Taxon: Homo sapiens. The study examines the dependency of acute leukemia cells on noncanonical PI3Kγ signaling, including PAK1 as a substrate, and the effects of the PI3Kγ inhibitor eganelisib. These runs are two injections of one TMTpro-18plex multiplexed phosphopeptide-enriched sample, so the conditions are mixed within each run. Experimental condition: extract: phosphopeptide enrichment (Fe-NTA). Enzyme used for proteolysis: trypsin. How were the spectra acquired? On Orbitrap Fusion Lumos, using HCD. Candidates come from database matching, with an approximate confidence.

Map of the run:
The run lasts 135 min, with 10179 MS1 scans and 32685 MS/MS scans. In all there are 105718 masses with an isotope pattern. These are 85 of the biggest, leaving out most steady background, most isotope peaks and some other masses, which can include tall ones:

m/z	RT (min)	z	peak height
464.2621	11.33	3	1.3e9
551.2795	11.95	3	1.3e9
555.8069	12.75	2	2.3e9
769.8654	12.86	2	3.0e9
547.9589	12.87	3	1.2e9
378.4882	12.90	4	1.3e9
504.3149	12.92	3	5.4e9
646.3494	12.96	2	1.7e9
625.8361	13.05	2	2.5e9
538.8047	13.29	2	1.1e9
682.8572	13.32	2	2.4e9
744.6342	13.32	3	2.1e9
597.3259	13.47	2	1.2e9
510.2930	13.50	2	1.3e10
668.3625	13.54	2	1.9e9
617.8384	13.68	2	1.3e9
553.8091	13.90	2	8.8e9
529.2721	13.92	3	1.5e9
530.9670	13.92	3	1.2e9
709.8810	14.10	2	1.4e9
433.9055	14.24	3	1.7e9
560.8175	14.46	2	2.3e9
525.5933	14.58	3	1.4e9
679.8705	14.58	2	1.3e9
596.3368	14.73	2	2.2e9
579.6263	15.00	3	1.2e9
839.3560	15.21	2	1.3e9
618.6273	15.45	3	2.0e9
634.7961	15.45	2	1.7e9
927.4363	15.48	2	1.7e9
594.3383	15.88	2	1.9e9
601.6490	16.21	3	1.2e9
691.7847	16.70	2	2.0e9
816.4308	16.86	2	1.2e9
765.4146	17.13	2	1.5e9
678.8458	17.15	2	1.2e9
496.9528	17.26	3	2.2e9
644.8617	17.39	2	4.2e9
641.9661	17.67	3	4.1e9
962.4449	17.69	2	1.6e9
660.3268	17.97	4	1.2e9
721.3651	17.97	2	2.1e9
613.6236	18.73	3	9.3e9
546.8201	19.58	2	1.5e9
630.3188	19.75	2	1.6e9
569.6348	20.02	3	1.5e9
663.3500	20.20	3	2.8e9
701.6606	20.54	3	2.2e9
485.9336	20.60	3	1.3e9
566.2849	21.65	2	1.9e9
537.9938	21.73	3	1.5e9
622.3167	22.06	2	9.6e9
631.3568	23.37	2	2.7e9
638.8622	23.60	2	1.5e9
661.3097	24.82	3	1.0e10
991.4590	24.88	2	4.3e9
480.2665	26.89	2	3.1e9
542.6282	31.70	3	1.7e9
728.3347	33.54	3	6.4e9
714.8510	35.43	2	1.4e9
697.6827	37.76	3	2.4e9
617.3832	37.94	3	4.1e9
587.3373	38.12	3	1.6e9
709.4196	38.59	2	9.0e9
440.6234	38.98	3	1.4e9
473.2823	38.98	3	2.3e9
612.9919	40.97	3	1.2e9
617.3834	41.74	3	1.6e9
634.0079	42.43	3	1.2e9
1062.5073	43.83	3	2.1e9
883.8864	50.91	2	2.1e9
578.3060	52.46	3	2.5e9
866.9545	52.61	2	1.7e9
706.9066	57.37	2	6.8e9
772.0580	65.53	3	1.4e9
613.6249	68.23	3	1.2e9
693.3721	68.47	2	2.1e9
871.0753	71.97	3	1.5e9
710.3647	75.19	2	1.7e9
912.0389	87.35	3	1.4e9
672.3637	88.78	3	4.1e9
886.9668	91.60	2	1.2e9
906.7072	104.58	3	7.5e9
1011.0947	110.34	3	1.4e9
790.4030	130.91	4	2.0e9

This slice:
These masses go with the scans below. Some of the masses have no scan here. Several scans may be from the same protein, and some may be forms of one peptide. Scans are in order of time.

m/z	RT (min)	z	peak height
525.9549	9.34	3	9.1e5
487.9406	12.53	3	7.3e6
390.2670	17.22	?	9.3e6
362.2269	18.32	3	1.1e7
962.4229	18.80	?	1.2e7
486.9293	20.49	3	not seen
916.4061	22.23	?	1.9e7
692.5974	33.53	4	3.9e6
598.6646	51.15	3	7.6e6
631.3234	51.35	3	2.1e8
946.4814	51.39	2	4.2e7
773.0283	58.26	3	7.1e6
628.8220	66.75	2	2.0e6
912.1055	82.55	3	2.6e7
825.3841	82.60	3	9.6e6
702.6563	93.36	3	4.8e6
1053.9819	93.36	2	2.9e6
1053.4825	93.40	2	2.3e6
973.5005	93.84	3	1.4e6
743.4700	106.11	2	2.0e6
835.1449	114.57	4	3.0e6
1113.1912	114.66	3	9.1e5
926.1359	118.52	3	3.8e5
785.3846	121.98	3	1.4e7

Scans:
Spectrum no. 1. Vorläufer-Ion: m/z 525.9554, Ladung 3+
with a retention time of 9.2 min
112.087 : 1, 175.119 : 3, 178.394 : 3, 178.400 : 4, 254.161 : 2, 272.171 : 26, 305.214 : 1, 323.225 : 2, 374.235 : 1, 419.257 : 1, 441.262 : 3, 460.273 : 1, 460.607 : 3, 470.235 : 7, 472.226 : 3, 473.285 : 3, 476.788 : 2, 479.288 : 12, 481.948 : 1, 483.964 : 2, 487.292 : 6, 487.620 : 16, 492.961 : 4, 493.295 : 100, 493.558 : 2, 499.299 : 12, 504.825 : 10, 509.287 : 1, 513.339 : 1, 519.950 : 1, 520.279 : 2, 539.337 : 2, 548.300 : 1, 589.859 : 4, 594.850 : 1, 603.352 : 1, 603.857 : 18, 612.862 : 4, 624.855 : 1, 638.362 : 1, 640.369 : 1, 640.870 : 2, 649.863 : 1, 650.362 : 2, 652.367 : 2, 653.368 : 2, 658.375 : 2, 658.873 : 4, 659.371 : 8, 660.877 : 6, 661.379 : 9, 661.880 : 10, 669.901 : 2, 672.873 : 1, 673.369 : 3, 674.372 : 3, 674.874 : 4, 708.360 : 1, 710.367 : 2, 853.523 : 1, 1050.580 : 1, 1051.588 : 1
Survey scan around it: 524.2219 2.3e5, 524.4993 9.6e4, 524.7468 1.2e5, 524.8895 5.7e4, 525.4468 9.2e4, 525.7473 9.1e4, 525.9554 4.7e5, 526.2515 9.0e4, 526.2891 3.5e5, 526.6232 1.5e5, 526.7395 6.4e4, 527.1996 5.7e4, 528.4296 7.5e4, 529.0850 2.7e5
Fragment assignments:
175.12,y(1)
272.17,y(2)
504.83,b(3)²⁺
254.16,y(2)-H2O
470.24,y(4)-H3PO4
509.29,y(6)-H3PO4²⁺
539.34,b(4)-H3PO4²⁺
603.86,b(5)-H3PO4²⁺
493.30,p-H3PO4³⁺
519.95,p-H2O³⁺
520.28,p-NH3³⁺
112.09,Imm-R-NH3
305.21,intact tag
Proposed peptide: [TMTpro]-RK[TMTpro]DS[Phospho]EPR
Reliability: 90%

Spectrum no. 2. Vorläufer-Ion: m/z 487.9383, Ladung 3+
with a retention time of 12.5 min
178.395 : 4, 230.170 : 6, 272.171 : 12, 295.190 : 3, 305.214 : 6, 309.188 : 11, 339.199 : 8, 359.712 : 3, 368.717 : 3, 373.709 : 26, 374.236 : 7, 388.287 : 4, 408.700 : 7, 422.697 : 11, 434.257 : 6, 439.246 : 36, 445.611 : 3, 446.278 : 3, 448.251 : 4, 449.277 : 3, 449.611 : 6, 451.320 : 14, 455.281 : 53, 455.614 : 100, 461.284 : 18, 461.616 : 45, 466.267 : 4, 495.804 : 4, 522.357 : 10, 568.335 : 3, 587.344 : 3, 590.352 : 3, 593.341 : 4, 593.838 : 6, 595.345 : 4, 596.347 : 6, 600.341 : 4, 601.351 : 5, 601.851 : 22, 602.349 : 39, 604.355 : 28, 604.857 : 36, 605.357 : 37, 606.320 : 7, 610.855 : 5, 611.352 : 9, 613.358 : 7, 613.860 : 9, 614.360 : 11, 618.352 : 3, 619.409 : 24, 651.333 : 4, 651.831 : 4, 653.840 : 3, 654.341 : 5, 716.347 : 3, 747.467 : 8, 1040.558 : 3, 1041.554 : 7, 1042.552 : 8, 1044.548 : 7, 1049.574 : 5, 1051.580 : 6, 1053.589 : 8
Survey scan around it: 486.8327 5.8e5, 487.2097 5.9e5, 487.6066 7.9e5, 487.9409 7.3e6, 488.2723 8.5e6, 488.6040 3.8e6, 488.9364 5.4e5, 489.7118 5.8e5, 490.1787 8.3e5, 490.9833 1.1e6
Fragment assignments:
451.32,y(1)
522.36,y(2)
747.47,y(4)
374.24,y(4)²⁺
495.80,y(6)²⁺
309.19,b(3)-H3PO4²⁺
455.28,p-H3PO4³⁺
305.21,intact tag
Proposed peptide: [TMTpro]-S[Phospho]SRPQAK[TMTpro]
Reliability: 80%
Alternative assignments: [TMTpro]-SS[Phospho]RPQAK[TMTpro] 5%
Localization is not certain.

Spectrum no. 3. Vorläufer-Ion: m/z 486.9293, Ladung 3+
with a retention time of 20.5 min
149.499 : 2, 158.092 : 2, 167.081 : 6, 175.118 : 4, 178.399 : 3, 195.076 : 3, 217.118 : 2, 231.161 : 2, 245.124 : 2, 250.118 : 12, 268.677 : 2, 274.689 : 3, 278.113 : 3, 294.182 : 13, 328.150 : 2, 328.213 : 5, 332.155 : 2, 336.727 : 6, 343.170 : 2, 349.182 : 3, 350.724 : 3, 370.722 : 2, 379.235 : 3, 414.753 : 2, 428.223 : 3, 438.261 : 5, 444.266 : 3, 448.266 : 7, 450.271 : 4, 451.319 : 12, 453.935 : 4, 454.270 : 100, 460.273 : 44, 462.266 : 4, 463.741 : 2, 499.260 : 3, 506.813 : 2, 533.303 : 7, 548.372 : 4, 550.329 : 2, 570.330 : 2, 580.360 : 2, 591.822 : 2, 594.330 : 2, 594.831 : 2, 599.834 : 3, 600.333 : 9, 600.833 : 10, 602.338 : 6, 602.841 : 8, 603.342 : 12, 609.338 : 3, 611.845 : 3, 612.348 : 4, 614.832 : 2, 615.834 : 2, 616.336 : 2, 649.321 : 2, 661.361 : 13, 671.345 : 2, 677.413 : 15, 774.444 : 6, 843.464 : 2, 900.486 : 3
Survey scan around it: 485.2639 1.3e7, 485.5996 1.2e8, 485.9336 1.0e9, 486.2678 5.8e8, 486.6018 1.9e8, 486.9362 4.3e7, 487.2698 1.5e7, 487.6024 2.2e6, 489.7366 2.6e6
Fragment assignments:
175.12,y(1)
349.18,y(3)
462.27,y(4)
533.30,y(5)
661.36,y(7)
774.44,y(8)
231.16,b(1)²⁺
343.17,b(3)²⁺
428.22,b(5)²⁺
463.74,b(6)²⁺
499.26,b(7)²⁺
158.09,y(1)-NH3
245.12,y(2)-NH3
332.16,y(3)-NH3
843.46,y(9)-H3PO4
900.49,y(10)-H3PO4
294.18,b(3)-H3PO4²⁺
350.72,b(4)-H3PO4²⁺
379.24,b(5)-H3PO4²⁺
414.75,b(6)-H3PO4²⁺
450.27,b(7)-H3PO4²⁺
506.81,b(8)-H3PO4²⁺
550.33,b(9)-H3PO4²⁺
454.27,p-H3PO4³⁺
Proposed peptide: [TMTpro]-RGS[Phospho]IGAALSSR
Reliability: 99%

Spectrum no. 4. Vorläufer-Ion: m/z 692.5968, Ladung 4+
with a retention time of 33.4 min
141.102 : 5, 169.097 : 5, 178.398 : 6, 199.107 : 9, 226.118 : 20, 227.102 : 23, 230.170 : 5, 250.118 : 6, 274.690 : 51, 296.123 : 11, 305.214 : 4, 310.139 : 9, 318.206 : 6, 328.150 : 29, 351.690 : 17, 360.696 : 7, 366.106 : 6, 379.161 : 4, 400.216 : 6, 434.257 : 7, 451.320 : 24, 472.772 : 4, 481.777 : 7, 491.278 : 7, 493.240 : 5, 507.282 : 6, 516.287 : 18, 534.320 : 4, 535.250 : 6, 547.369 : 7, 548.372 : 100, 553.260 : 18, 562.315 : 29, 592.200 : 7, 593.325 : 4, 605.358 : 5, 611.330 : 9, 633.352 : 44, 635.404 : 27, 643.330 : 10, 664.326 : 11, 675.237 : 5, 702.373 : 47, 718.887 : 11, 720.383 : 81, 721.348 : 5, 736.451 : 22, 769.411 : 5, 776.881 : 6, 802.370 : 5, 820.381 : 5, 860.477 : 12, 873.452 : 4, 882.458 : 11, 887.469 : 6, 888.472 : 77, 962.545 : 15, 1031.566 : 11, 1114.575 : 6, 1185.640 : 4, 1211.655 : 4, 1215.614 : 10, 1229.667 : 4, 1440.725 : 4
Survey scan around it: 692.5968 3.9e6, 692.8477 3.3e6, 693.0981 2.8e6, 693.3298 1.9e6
Fragment assignments:
451.32,y(1)
548.37,y(2)
274.69,y(2)²⁺
635.40,y(3)
318.21,y(3)²⁺
736.45,y(4)
962.55,y(6)
481.78,y(6)²⁺
664.33,y(9)²⁺
776.88,y(11)²⁺
434.26,b(1)
491.28,b(2)
562.32,b(3)
633.35,b(4)
720.38,b(5)
888.47,b(7)
1114.58,b(9)
1215.61,b(10)
1440.73,b(12)
472.77,y(6)-H2O²⁺
1031.57,y(7)-H3PO4
516.29,y(7)-H3PO4²⁺
1229.67,y(9)-H3PO4
702.37,b(5)-H2O
534.32,a(3)
605.36,a(4)
860.48,a(7)
141.10,internal PA-CO
169.10,internal PA
199.11,internal TP
226.12,internal PQ
227.10,internal PE
310.14,internal PET-H2O
328.15,internal PET
366.11,internal PTS[Phospho]
553.26,internal PETPQ
592.20,internal PTS[Phospho]PE
305.21,intact tag
Proposed peptide: [TMTpro]-EGAASPAPETPQPTS[Phospho]PETSPK[TMTpro]
Reliability: 99%

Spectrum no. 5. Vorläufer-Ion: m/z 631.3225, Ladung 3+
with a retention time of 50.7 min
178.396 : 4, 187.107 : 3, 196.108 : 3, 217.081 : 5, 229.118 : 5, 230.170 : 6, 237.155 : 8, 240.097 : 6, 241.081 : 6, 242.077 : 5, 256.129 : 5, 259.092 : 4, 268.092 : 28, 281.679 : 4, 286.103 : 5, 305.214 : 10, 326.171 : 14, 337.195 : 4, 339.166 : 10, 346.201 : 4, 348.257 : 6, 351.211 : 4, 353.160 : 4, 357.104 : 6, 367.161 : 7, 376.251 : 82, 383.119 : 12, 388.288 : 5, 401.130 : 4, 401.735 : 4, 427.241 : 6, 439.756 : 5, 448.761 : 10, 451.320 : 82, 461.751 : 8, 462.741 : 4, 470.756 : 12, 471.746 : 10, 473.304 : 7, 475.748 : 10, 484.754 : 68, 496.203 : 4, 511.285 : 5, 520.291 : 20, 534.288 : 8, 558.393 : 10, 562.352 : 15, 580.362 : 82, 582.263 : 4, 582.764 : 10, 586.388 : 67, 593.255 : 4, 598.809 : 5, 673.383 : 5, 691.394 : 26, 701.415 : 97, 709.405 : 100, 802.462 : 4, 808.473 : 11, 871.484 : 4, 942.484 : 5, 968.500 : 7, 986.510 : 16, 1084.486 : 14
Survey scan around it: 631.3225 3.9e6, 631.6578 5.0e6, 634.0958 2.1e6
Fragment assignments:
451.32,y(1)
580.36,y(2)
709.41,y(3)
808.47,y(4)
376.25,b(1)
473.30,b(2)
586.39,b(3)
701.42,b(4)
802.46,b(5)
1084.49,b(7)
562.35,y(2)-H2O
281.68,y(2)-H2O²⁺
691.39,y(3)-H2O
346.20,y(3)-H2O²⁺
871.48,b(6)-H3PO4
986.51,b(7)-H3PO4
348.26,a(1)
558.39,a(3)
217.08,internal DT
229.12,internal ID
241.08,internal EE-H2O
259.09,internal EE
326.17,internal PID
305.21,intact tag
Proposed peptide: [TMTpro]-APIDTS[Phospho]DVEEK[TMTpro]
Reliability: 99%

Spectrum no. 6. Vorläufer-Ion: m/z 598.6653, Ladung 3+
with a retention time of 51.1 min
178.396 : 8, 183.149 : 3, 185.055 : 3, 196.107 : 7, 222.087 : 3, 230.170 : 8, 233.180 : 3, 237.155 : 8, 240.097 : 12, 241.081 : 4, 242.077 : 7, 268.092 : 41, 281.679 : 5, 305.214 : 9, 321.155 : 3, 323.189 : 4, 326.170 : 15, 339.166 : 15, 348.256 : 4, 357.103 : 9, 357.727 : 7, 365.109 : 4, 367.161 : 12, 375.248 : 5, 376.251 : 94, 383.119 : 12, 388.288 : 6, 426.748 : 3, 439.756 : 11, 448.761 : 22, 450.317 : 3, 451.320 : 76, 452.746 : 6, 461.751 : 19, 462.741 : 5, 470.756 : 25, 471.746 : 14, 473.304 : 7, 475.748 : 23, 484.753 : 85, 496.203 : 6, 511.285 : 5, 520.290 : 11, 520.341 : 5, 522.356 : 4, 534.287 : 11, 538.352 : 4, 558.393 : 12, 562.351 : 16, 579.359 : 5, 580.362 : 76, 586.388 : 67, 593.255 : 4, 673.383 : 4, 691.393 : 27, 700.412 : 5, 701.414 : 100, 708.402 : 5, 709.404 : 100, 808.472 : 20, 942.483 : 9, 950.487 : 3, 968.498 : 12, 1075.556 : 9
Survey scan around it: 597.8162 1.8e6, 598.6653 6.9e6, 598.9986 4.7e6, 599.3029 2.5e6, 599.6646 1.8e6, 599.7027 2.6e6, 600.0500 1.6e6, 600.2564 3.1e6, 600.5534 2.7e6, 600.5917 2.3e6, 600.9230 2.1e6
Fragment assignments: none made
Proposed peptide: no reliable match

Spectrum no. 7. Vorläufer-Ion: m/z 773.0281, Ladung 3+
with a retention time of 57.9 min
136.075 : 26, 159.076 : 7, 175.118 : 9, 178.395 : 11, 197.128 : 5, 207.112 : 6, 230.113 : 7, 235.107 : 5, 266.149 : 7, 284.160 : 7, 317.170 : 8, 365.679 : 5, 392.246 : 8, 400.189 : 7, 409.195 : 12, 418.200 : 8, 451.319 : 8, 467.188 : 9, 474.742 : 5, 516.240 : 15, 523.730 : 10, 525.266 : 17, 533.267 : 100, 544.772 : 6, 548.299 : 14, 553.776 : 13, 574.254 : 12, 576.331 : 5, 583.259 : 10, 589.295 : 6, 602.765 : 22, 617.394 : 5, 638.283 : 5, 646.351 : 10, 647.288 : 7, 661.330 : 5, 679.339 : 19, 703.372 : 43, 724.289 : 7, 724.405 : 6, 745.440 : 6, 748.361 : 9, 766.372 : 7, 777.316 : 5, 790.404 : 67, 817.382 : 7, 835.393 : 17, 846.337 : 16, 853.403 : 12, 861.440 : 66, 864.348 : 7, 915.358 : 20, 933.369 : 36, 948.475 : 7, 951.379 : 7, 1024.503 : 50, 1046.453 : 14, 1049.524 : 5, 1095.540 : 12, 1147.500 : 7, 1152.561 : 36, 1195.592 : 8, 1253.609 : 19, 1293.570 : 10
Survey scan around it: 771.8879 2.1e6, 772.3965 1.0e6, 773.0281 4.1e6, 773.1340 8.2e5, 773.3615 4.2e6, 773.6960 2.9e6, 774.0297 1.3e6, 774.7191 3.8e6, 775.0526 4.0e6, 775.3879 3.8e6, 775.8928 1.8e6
Fragment assignments:
175.12,y(1)
533.27,y(5)
646.35,y(6)
703.37,y(7)
790.40,y(8)
861.44,y(9)
1024.50,y(10)
1095.54,y(11)
1152.56,y(12)
1253.61,y(13)
392.25,b(1)
777.32,b(4)
864.35,b(5)
951.38,b(6)
1293.57,b(10)
418.20,y(4)-H2O
516.24,y(5)-NH3
548.30,b(3)-H3PO4
679.34,b(4)-H3PO4
766.37,b(5)-H3PO4
846.34,b(5)-H2O
853.40,b(6)-H3PO4
933.37,b(6)-H2O
1046.45,b(7)-H2O
1147.50,b(8)-H2O
1195.59,b(10)-H3PO4
159.08,internal TG
207.11,internal AY-CO
230.11,internal TGA
235.11,internal AY
136.08,Imm-Y
Proposed peptide: [TMTpro]-SS[Phospho]SMSSLTGAYASGIPSSSR
Reliability: 55%
Alternative assignments: [TMTpro]-SSS[Phospho]MSSLTGAYASGIPSSSR 40%
Localization is not certain.

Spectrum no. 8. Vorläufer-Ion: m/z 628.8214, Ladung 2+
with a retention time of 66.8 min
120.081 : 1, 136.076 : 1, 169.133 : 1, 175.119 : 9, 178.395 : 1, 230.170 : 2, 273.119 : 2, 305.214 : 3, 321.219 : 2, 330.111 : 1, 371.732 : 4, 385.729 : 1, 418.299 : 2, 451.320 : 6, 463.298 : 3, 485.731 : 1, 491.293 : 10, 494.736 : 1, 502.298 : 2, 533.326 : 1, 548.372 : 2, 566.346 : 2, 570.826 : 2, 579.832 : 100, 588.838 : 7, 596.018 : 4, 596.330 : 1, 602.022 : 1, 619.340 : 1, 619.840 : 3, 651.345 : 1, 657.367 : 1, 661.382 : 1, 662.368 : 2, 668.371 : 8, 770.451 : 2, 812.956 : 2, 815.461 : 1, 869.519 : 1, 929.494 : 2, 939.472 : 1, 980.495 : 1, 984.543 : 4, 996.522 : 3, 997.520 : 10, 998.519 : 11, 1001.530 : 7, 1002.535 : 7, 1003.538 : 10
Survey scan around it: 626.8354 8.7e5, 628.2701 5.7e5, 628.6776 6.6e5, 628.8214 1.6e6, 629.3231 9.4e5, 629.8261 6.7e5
Fragment assignments:
175.12,y(1)
502.30,y(4)
491.29,b(1)
273.12,y(2)-NH3
668.37,y(6)-H3PO4
657.37,b(3)-H3PO4
770.45,b(4)-H3PO4
869.52,b(5)-H3PO4
984.54,b(6)-H3PO4
463.30,a(1)
579.83,p-H3PO4²⁺
305.21,intact tag
Proposed peptide: [TMTpro]-WPS[Phospho]LVDR
Reliability: 99%

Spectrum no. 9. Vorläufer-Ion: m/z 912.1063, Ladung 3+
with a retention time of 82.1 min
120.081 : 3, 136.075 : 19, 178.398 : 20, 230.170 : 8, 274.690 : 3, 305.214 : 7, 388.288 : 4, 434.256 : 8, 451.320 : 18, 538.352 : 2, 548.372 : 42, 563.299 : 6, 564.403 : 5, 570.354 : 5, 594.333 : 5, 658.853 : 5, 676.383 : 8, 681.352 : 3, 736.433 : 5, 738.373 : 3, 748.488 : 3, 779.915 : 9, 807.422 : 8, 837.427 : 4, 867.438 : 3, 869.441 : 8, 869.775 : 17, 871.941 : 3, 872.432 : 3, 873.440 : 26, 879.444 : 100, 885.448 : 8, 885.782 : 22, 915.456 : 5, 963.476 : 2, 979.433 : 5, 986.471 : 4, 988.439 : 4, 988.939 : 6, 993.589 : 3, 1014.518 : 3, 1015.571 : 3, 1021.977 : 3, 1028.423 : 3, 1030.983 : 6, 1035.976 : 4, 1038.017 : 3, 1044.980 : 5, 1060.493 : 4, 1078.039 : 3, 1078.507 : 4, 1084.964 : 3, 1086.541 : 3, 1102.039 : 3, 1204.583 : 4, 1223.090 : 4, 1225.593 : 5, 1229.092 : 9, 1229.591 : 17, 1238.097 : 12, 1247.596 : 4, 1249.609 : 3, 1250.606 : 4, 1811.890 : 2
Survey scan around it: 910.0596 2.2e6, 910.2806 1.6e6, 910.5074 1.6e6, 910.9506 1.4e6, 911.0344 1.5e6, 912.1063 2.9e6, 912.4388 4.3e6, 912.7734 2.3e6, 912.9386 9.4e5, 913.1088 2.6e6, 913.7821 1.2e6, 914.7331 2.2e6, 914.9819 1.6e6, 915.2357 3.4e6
Fragment assignments:
451.32,y(1)
548.37,y(2)
274.69,y(2)²⁺
986.47,y(5)
1229.59,y(8)
1035.98,y(17)²⁺
658.85,y(10)-H3PO4²⁺
879.44,p-H3PO4³⁺
305.21,intact tag
Proposed peptide: [TMTpro]-TEENVSDGSPNAGSVEQT[Phospho]PK[TMTpro]
Reliability: 80%

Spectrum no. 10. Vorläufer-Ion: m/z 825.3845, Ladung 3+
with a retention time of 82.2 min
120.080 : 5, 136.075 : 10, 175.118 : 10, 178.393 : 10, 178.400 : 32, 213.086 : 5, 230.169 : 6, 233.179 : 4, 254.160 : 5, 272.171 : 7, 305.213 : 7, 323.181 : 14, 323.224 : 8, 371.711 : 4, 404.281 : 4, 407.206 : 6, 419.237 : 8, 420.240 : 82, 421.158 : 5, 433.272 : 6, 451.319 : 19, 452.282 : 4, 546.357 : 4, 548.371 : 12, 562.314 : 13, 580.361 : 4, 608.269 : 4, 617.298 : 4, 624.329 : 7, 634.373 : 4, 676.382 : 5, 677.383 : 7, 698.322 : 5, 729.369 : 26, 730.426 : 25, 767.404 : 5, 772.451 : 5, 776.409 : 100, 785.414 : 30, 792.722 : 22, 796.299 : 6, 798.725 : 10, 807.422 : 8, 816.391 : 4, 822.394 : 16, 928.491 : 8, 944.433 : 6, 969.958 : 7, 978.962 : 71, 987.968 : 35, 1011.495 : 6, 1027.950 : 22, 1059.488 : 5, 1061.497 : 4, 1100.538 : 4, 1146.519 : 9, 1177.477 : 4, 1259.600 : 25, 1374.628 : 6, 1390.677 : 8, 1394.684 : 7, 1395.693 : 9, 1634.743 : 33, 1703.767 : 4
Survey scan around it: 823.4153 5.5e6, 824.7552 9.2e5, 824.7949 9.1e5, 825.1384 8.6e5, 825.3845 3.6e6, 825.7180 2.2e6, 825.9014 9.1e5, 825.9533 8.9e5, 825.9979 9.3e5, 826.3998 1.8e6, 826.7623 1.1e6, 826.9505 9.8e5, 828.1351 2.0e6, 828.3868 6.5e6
Fragment assignments:
175.12,y(1)
272.17,y(2)
419.24,y(3)
729.37,y(5)
1059.49,y(8)
1146.52,y(9)
1259.60,y(10)
1374.63,y(11)
1634.74,y(13)
1027.95,y(16)²⁺
420.24,b(1)
608.27,b(7)²⁺
254.16,y(2)-H2O
1703.77,y(14)-H3PO4
978.96,y(16)-H3PO4²⁺
371.71,b(4)-H3PO4²⁺
792.72,p-H3PO4³⁺
421.16,internal PRS[Phospho]
796.30,internal PRS[Phospho]PYD
120.08,Imm-F
136.08,Imm-Y
305.21,intact tag
Proposed peptide: [TMTpro]-DPRS[Phospho]PYDISNTDYFFPR
Reliability: 99%

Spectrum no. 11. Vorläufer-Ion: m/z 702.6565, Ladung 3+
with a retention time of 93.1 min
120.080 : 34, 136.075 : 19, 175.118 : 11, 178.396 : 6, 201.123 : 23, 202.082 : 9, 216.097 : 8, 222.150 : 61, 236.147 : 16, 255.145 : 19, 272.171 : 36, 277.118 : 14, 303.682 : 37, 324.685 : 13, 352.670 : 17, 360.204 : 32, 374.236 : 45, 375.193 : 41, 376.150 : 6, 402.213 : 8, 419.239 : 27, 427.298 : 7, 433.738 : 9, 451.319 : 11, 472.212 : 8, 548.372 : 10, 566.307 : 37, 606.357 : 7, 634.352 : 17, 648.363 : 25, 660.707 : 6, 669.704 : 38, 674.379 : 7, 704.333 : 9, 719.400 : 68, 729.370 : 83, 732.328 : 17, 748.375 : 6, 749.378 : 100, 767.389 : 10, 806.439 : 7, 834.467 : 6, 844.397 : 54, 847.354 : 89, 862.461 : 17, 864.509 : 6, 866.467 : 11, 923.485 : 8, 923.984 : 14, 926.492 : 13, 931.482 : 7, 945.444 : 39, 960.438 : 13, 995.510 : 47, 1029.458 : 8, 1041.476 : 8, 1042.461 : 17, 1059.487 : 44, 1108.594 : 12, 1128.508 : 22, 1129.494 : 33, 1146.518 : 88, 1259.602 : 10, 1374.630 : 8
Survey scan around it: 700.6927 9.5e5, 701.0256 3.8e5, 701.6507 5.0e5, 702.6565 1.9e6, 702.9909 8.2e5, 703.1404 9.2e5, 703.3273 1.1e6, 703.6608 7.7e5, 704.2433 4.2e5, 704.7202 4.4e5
Against scan 10, this peptide measures about 368.18 Da lighter. The peaks in common include scan 10's y(1), y(2), y(3), y(5), y(8), y(9), y(10) and y(11).
Fragment assignments:
175.12,y(1)
272.17,y(2)
419.24,y(3)
566.31,y(4)
729.37,y(5)
844.40,y(6)
945.44,y(7)
1059.49,y(8)
1146.52,y(9)
1259.60,y(10)
1374.63,y(11)
472.21,b(1)
732.33,b(3)
847.35,b(4)
960.44,b(5)
255.15,y(2)-NH3
402.21,y(3)-NH3
1041.48,y(8)-H2O
1042.46,y(8)-NH3
1128.51,y(9)-H2O
1129.49,y(9)-NH3
634.35,b(3)-H3PO4
749.38,b(4)-H3PO4
862.46,b(5)-H3PO4
1029.46,b(6)-H2O
704.33,a(3)
201.12,internal IS
202.08,internal SN
216.10,internal NT
376.15,internal PYD
120.08,Imm-F
136.08,Imm-Y
Proposed peptide: [TMTpro]-S[Phospho]PYDISNTDYFFPR
Reliability: 99%

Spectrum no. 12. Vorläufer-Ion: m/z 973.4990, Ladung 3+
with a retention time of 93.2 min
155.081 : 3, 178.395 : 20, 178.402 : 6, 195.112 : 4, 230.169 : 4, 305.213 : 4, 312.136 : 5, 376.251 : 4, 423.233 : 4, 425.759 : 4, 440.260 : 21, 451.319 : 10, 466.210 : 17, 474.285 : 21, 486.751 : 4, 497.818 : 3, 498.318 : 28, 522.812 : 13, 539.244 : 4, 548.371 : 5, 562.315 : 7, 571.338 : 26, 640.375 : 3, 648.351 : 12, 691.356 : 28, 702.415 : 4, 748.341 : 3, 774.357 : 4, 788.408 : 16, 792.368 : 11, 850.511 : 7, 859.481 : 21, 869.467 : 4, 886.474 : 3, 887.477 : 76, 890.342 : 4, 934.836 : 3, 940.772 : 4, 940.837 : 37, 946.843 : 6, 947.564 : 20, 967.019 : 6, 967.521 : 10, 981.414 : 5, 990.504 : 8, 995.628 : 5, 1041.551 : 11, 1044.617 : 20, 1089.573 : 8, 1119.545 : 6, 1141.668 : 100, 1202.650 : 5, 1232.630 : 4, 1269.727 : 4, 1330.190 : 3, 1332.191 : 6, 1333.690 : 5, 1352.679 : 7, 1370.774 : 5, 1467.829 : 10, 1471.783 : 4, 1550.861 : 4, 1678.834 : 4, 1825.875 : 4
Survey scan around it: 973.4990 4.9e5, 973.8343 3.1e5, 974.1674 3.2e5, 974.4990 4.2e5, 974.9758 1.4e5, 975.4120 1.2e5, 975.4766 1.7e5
Fragment assignments:
440.26,y(4)
640.38,y(6)
850.51,y(8)
425.76,y(8)²⁺
947.56,y(9)
474.29,y(9)²⁺
1044.62,y(10)
522.81,y(10)²⁺
1141.67,y(11)
571.34,y(11)²⁺
1269.73,y(12)
1370.77,y(13)
1467.83,y(14)
376.25,b(1)
562.32,b(3)
691.36,b(4)
788.41,b(5)
887.48,b(6)
1041.55,b(8)
423.23,y(4)-NH3
1550.86,y(15)-H3PO4
967.02,y(19)-H3PO4²⁺
869.47,b(6)-H2O
1352.68,b(11)-H3PO4
1678.83,b(14)-H3PO4
859.48,a(6)
155.08,internal PG
195.11,internal PP
305.21,intact tag
967.52,y(19)-H3PO4²⁺ iso1
Proposed peptide: [TMTpro]-AGEEPVPGPMT[Phospho]PTQPPPPLSLPPAR with an M+1 precursor
Reliability: 90%

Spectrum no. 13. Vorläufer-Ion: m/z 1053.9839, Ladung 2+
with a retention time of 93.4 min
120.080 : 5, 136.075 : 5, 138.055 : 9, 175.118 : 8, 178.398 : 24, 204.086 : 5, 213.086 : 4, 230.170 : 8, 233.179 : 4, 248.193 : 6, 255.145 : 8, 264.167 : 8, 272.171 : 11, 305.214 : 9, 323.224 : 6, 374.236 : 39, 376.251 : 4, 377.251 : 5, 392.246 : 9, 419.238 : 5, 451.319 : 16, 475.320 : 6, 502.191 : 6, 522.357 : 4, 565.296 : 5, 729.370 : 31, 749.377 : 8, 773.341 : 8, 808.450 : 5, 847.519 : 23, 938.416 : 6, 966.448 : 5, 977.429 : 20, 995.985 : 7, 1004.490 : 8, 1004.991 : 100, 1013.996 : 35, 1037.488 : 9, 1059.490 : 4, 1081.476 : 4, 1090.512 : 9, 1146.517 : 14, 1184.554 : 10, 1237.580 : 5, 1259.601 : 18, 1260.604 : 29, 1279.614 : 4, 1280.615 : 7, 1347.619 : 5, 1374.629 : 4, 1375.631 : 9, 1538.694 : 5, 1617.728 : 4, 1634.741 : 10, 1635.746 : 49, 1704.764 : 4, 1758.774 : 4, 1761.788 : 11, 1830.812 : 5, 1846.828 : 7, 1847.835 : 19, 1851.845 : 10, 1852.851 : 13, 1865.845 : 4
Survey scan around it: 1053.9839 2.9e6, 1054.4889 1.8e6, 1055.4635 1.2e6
Fragment assignments:
175.12,y(1)
272.17,y(2)
419.24,y(3)
729.37,y(5)
1059.49,y(8)
1146.52,y(9)
1259.60,y(10)
1374.63,y(11)
1634.74,y(13)
255.15,y(2)-NH3
1617.73,y(13)-NH3
749.38,b(4)-H3PO4
1279.61,b(9)-H3PO4
1004.49,p-H3PO4²⁺
120.08,Imm-F
136.08,Imm-Y
305.21,intact tag
1004.99,p-H3PO4²⁺ iso1
1260.60,y(10) iso1
1280.62,b(9)-H3PO4 iso1
1375.63,y(11) iso1
1635.75,y(13) iso1
Proposed peptide: [TMTpro]-S[Phospho]PYDISNTDYFFPR with an M+1 precursor
Reliability: 99%

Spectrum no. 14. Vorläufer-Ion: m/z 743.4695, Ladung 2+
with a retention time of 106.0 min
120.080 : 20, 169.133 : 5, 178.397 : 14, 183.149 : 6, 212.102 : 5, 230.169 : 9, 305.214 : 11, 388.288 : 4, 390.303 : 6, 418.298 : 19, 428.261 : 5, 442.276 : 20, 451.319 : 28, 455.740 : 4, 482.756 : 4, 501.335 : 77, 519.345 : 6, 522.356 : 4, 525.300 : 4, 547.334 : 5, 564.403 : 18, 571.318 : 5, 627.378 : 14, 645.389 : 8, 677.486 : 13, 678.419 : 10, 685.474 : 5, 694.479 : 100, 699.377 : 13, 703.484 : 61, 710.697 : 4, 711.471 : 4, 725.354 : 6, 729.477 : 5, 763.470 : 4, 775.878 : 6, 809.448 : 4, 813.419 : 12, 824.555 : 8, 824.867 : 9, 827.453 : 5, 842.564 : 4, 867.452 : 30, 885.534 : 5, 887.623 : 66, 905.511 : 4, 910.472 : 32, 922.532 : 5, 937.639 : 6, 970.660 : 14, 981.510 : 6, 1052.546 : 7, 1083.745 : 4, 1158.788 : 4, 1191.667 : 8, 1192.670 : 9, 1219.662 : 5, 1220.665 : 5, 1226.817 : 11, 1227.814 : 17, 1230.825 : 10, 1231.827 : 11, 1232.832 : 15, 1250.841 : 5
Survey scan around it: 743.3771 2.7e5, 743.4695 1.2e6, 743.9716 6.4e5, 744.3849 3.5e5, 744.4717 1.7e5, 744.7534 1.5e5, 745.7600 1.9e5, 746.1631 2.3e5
Fragment assignments:
451.32,y(1)
564.40,y(2)
677.49,y(3)
887.62,y(5)
418.30,b(1)
809.45,b(4)
922.53,b(5)
970.66,y(6)-H3PO4
501.34,b(2)-H3PO4
711.47,b(4)-H3PO4
824.56,b(5)-H3PO4
937.64,b(6)-H3PO4
390.30,a(1)
571.32,a(2)
694.48,p-H3PO4²⁺
305.21,intact tag
Proposed peptide: [TMTpro]-LT[Phospho]PLILK[TMTpro]
Reliability: 85%

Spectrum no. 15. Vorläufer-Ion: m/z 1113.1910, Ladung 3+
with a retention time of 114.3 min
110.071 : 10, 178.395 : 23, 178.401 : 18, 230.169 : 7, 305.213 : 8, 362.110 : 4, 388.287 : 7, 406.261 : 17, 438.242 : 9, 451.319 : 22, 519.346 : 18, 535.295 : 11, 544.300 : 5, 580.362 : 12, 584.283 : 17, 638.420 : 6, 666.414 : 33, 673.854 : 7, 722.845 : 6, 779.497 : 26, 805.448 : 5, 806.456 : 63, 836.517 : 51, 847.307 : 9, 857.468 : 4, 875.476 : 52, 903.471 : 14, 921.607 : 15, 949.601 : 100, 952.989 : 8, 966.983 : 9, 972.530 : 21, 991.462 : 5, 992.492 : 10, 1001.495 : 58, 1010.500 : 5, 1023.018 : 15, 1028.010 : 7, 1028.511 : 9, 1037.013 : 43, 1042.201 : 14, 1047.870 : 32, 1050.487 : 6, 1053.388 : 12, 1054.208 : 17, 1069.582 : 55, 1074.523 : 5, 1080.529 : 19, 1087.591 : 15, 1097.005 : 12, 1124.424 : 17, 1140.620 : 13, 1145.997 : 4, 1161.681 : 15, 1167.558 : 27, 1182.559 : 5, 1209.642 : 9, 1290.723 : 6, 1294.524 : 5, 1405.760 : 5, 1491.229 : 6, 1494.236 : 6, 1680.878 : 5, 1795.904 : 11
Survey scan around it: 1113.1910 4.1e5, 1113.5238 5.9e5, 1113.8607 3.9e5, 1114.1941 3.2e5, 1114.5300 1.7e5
Fragment assignments:
451.32,y(1)
580.36,y(2)
806.46,y(4)
1167.56,y(7)
584.28,y(7)²⁺
406.26,b(1)
519.35,b(2)
666.41,b(3)
779.50,b(4)
836.52,b(5)
949.60,b(6)
1161.68,b(8)
1290.72,b(9)
1680.88,b(12)
1795.90,b(13)
966.98,b(14)²⁺
1050.49,b(15)²⁺
875.48,y(5)-H3PO4
438.24,y(5)-H3PO4²⁺
972.53,y(6)-H3PO4
1069.58,y(7)-H3PO4
535.30,y(7)-H3PO4²⁺
1140.62,y(8)-H3PO4
722.85,y(10)-H3PO4²⁺
1146.00,y(17)-H3PO4²⁺
1001.50,b(15)-H3PO4²⁺
1037.01,b(16)-H3PO4²⁺
638.42,a(3)
921.61,a(6)
1080.53,p-H3PO4³⁺
362.11,internal PPS[Phospho]
110.07,Imm-H
305.21,intact tag
Proposed peptide: [TMTpro]-TLFLGIPDENFEDHS[Phospho]APPS[Phospho]PEEK[TMTpro]
Reliability: 99%

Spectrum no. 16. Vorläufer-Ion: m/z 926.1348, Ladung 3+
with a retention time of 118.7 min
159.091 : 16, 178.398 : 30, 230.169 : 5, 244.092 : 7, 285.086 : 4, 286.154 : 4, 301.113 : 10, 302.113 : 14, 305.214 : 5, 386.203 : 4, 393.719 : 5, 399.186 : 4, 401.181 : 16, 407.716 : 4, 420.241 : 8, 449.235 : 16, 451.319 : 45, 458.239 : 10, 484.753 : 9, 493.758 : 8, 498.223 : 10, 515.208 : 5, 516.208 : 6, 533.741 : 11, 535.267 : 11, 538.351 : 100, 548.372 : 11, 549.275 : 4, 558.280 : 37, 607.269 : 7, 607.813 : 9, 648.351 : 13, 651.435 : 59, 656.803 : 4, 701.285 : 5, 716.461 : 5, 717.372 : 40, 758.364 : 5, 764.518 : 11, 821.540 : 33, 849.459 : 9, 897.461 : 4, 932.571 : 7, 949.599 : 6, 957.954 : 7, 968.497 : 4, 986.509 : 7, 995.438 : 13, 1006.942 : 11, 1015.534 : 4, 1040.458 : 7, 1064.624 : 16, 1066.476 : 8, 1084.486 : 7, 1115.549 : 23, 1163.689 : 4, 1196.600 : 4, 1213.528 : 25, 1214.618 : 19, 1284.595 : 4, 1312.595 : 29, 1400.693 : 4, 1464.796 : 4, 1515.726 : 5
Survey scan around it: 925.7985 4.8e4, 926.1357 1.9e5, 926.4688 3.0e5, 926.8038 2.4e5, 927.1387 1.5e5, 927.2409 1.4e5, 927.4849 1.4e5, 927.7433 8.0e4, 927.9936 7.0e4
Fragment assignments:
451.32,y(1)
538.35,y(2)
651.44,y(3)
764.52,y(4)
821.54,y(5)
949.60,y(6)
1064.62,y(7)
1163.69,y(8)
1464.80,y(10)
420.24,b(1)
535.27,b(2)
648.35,b(3)
1084.49,b(7)
1213.53,b(8)
1312.60,b(9)
932.57,y(6)-NH3
717.37,b(4)-H3PO4
995.44,b(6)-H2O
986.51,b(7)-H3PO4
1066.48,b(7)-H2O
1115.55,b(8)-H3PO4
1214.62,b(9)-H3PO4
1400.69,b(10)-H3PO4
1515.73,b(11)-H3PO4
1284.60,a(9)
244.09,internal DQ
286.15,internal VW
301.11,internal DQG
302.11,internal WD
399.19,internal PTAE
401.18,internal VWD
516.21,internal WDVD
159.09,Imm-W
305.21,intact tag
Proposed peptide: [TMTpro]-DDLS[Phospho]PTAEVWDVDQGLISK[TMTpro]
Reliability: 99%

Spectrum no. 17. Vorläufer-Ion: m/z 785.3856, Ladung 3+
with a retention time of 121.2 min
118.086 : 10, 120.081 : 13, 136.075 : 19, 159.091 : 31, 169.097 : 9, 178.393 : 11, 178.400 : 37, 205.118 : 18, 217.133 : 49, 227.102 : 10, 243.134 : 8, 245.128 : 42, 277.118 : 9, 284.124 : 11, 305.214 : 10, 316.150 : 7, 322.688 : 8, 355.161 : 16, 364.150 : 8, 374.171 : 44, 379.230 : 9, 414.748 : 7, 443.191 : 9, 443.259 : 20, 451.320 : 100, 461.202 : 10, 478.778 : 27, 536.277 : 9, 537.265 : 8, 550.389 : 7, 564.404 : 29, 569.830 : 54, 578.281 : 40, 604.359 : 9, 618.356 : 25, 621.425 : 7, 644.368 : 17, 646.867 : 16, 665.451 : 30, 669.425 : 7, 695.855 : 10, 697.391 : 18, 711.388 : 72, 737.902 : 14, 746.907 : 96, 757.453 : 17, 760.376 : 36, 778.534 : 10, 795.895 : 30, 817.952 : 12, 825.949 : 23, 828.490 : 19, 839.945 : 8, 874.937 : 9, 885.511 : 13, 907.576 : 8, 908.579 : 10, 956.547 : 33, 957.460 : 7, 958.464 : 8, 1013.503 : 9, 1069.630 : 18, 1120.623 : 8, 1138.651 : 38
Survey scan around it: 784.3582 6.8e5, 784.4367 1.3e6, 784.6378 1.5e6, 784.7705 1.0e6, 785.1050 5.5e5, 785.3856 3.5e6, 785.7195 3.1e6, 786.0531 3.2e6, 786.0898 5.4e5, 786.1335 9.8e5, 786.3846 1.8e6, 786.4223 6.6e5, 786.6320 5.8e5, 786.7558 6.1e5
Fragment assignments:
118.09,y(1)
205.12,y(2)
578.28,y(5)
644.37,b(3)
322.69,b(3)²⁺
757.45,b(4)
379.23,b(4)²⁺
828.49,b(5)
414.75,b(5)²⁺
885.51,b(6)
443.26,b(6)²⁺
956.55,b(7)
478.78,b(7)²⁺
1069.63,b(8)
695.86,b(11)²⁺
760.38,b(12)²⁺
795.90,b(13)²⁺
316.15,y(3)-H2O
1138.65,b(9)-H3PO4
569.83,b(9)-H3PO4²⁺
618.36,b(10)-H3PO4²⁺
646.87,b(11)-H3PO4²⁺
711.39,b(12)-H3PO4²⁺
746.91,b(13)-H3PO4²⁺
839.95,b(14)-H3PO4²⁺
217.13,internal PF-CO
245.13,internal PF
277.12,internal FE
284.12,internal PGE
355.16,internal PGEA
364.15,internal FES
374.17,internal PFE
461.20,internal PFES
120.08,Imm-F
159.09,Imm-W
305.21,intact tag
Proposed peptide: [TMTpro]-TTHLAGALS[Phospho]PGEAWPFESV
Reliability: 99%

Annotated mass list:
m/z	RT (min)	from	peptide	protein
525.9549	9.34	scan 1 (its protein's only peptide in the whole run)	[TMTpro]-RK[TMTpro]DS[Phospho]EPR	PTPRS (rests on one peptide)
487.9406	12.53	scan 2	[TMTpro]-S[Phospho]SRPQAK[TMTpro] (site uncertain)	CCDC9
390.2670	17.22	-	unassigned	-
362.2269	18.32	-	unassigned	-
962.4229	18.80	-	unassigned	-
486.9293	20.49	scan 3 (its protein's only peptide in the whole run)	[TMTpro]-RGS[Phospho]IGAALSSR	ZNF839 (rests on one peptide)
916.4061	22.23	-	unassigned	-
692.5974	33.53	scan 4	[TMTpro]-EGAASPAPETPQPTS[Phospho]PETSPK[TMTpro]	CCDC9
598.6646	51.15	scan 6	unassigned	-
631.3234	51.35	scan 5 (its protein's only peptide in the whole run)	[TMTpro]-APIDTS[Phospho]DVEEK[TMTpro]	EXOSC9 (rests on one peptide)
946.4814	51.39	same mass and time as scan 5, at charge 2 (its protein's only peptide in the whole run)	[TMTpro]-APIDTS[Phospho]DVEEK[TMTpro]	EXOSC9 (rests on one peptide)
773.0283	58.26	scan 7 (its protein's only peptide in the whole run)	[TMTpro]-SS[Phospho]SMSSLTGAYASGIPSSSR (site uncertain)	POM121 (rests on one peptide)
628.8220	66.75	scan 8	[TMTpro]-WPS[Phospho]LVDR	LYST
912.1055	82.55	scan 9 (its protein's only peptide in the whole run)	[TMTpro]-TEENVSDGSPNAGSVEQT[Phospho]PK[TMTpro] (uncertain)	CDKN1B, if the peptide is right (rests on one peptide)
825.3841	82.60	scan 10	[TMTpro]-DPRS[Phospho]PYDISNTDYFFPR	IL6R
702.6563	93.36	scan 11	[TMTpro]-S[Phospho]PYDISNTDYFFPR	IL6R
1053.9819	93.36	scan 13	[TMTpro]-S[Phospho]PYDISNTDYFFPR with an M+1 precursor	IL6R
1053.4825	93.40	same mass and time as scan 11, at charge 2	[TMTpro]-S[Phospho]PYDISNTDYFFPR	IL6R
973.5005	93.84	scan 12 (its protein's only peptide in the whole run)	[TMTpro]-AGEEPVPGPMT[Phospho]PTQPPPPLSLPPAR with an M+1 precursor	KDM6B (rests on one peptide)
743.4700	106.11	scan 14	[TMTpro]-LT[Phospho]PLILK[TMTpro]	-
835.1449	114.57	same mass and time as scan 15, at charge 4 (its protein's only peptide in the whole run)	[TMTpro]-TLFLGIPDENFEDHS[Phospho]APPS[Phospho]PEEK[TMTpro]	MAP3K5 (rests on one peptide)
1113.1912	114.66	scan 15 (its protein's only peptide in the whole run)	[TMTpro]-TLFLGIPDENFEDHS[Phospho]APPS[Phospho]PEEK[TMTpro]	MAP3K5 (rests on one peptide)
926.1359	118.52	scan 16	[TMTpro]-DDLS[Phospho]PTAEVWDVDQGLISK[TMTpro]	STRN3
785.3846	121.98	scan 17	[TMTpro]-TTHLAGALS[Phospho]PGEAWPFESV	CCDC9

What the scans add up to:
- Scans 2, 4 and 17: 3 peptides of Coiled-coil domain-containing protein 9 (CCDC9, Q9Y3X0). These scans cover residues 349-355, 372-392 and 513-531 of its 531 residues.
- Scans 10, 11 and 13: 2 peptides of Interleukin-6 receptor subunit alpha (IL6R, P08887). These scans cover residues 452-468 of its 468 residues.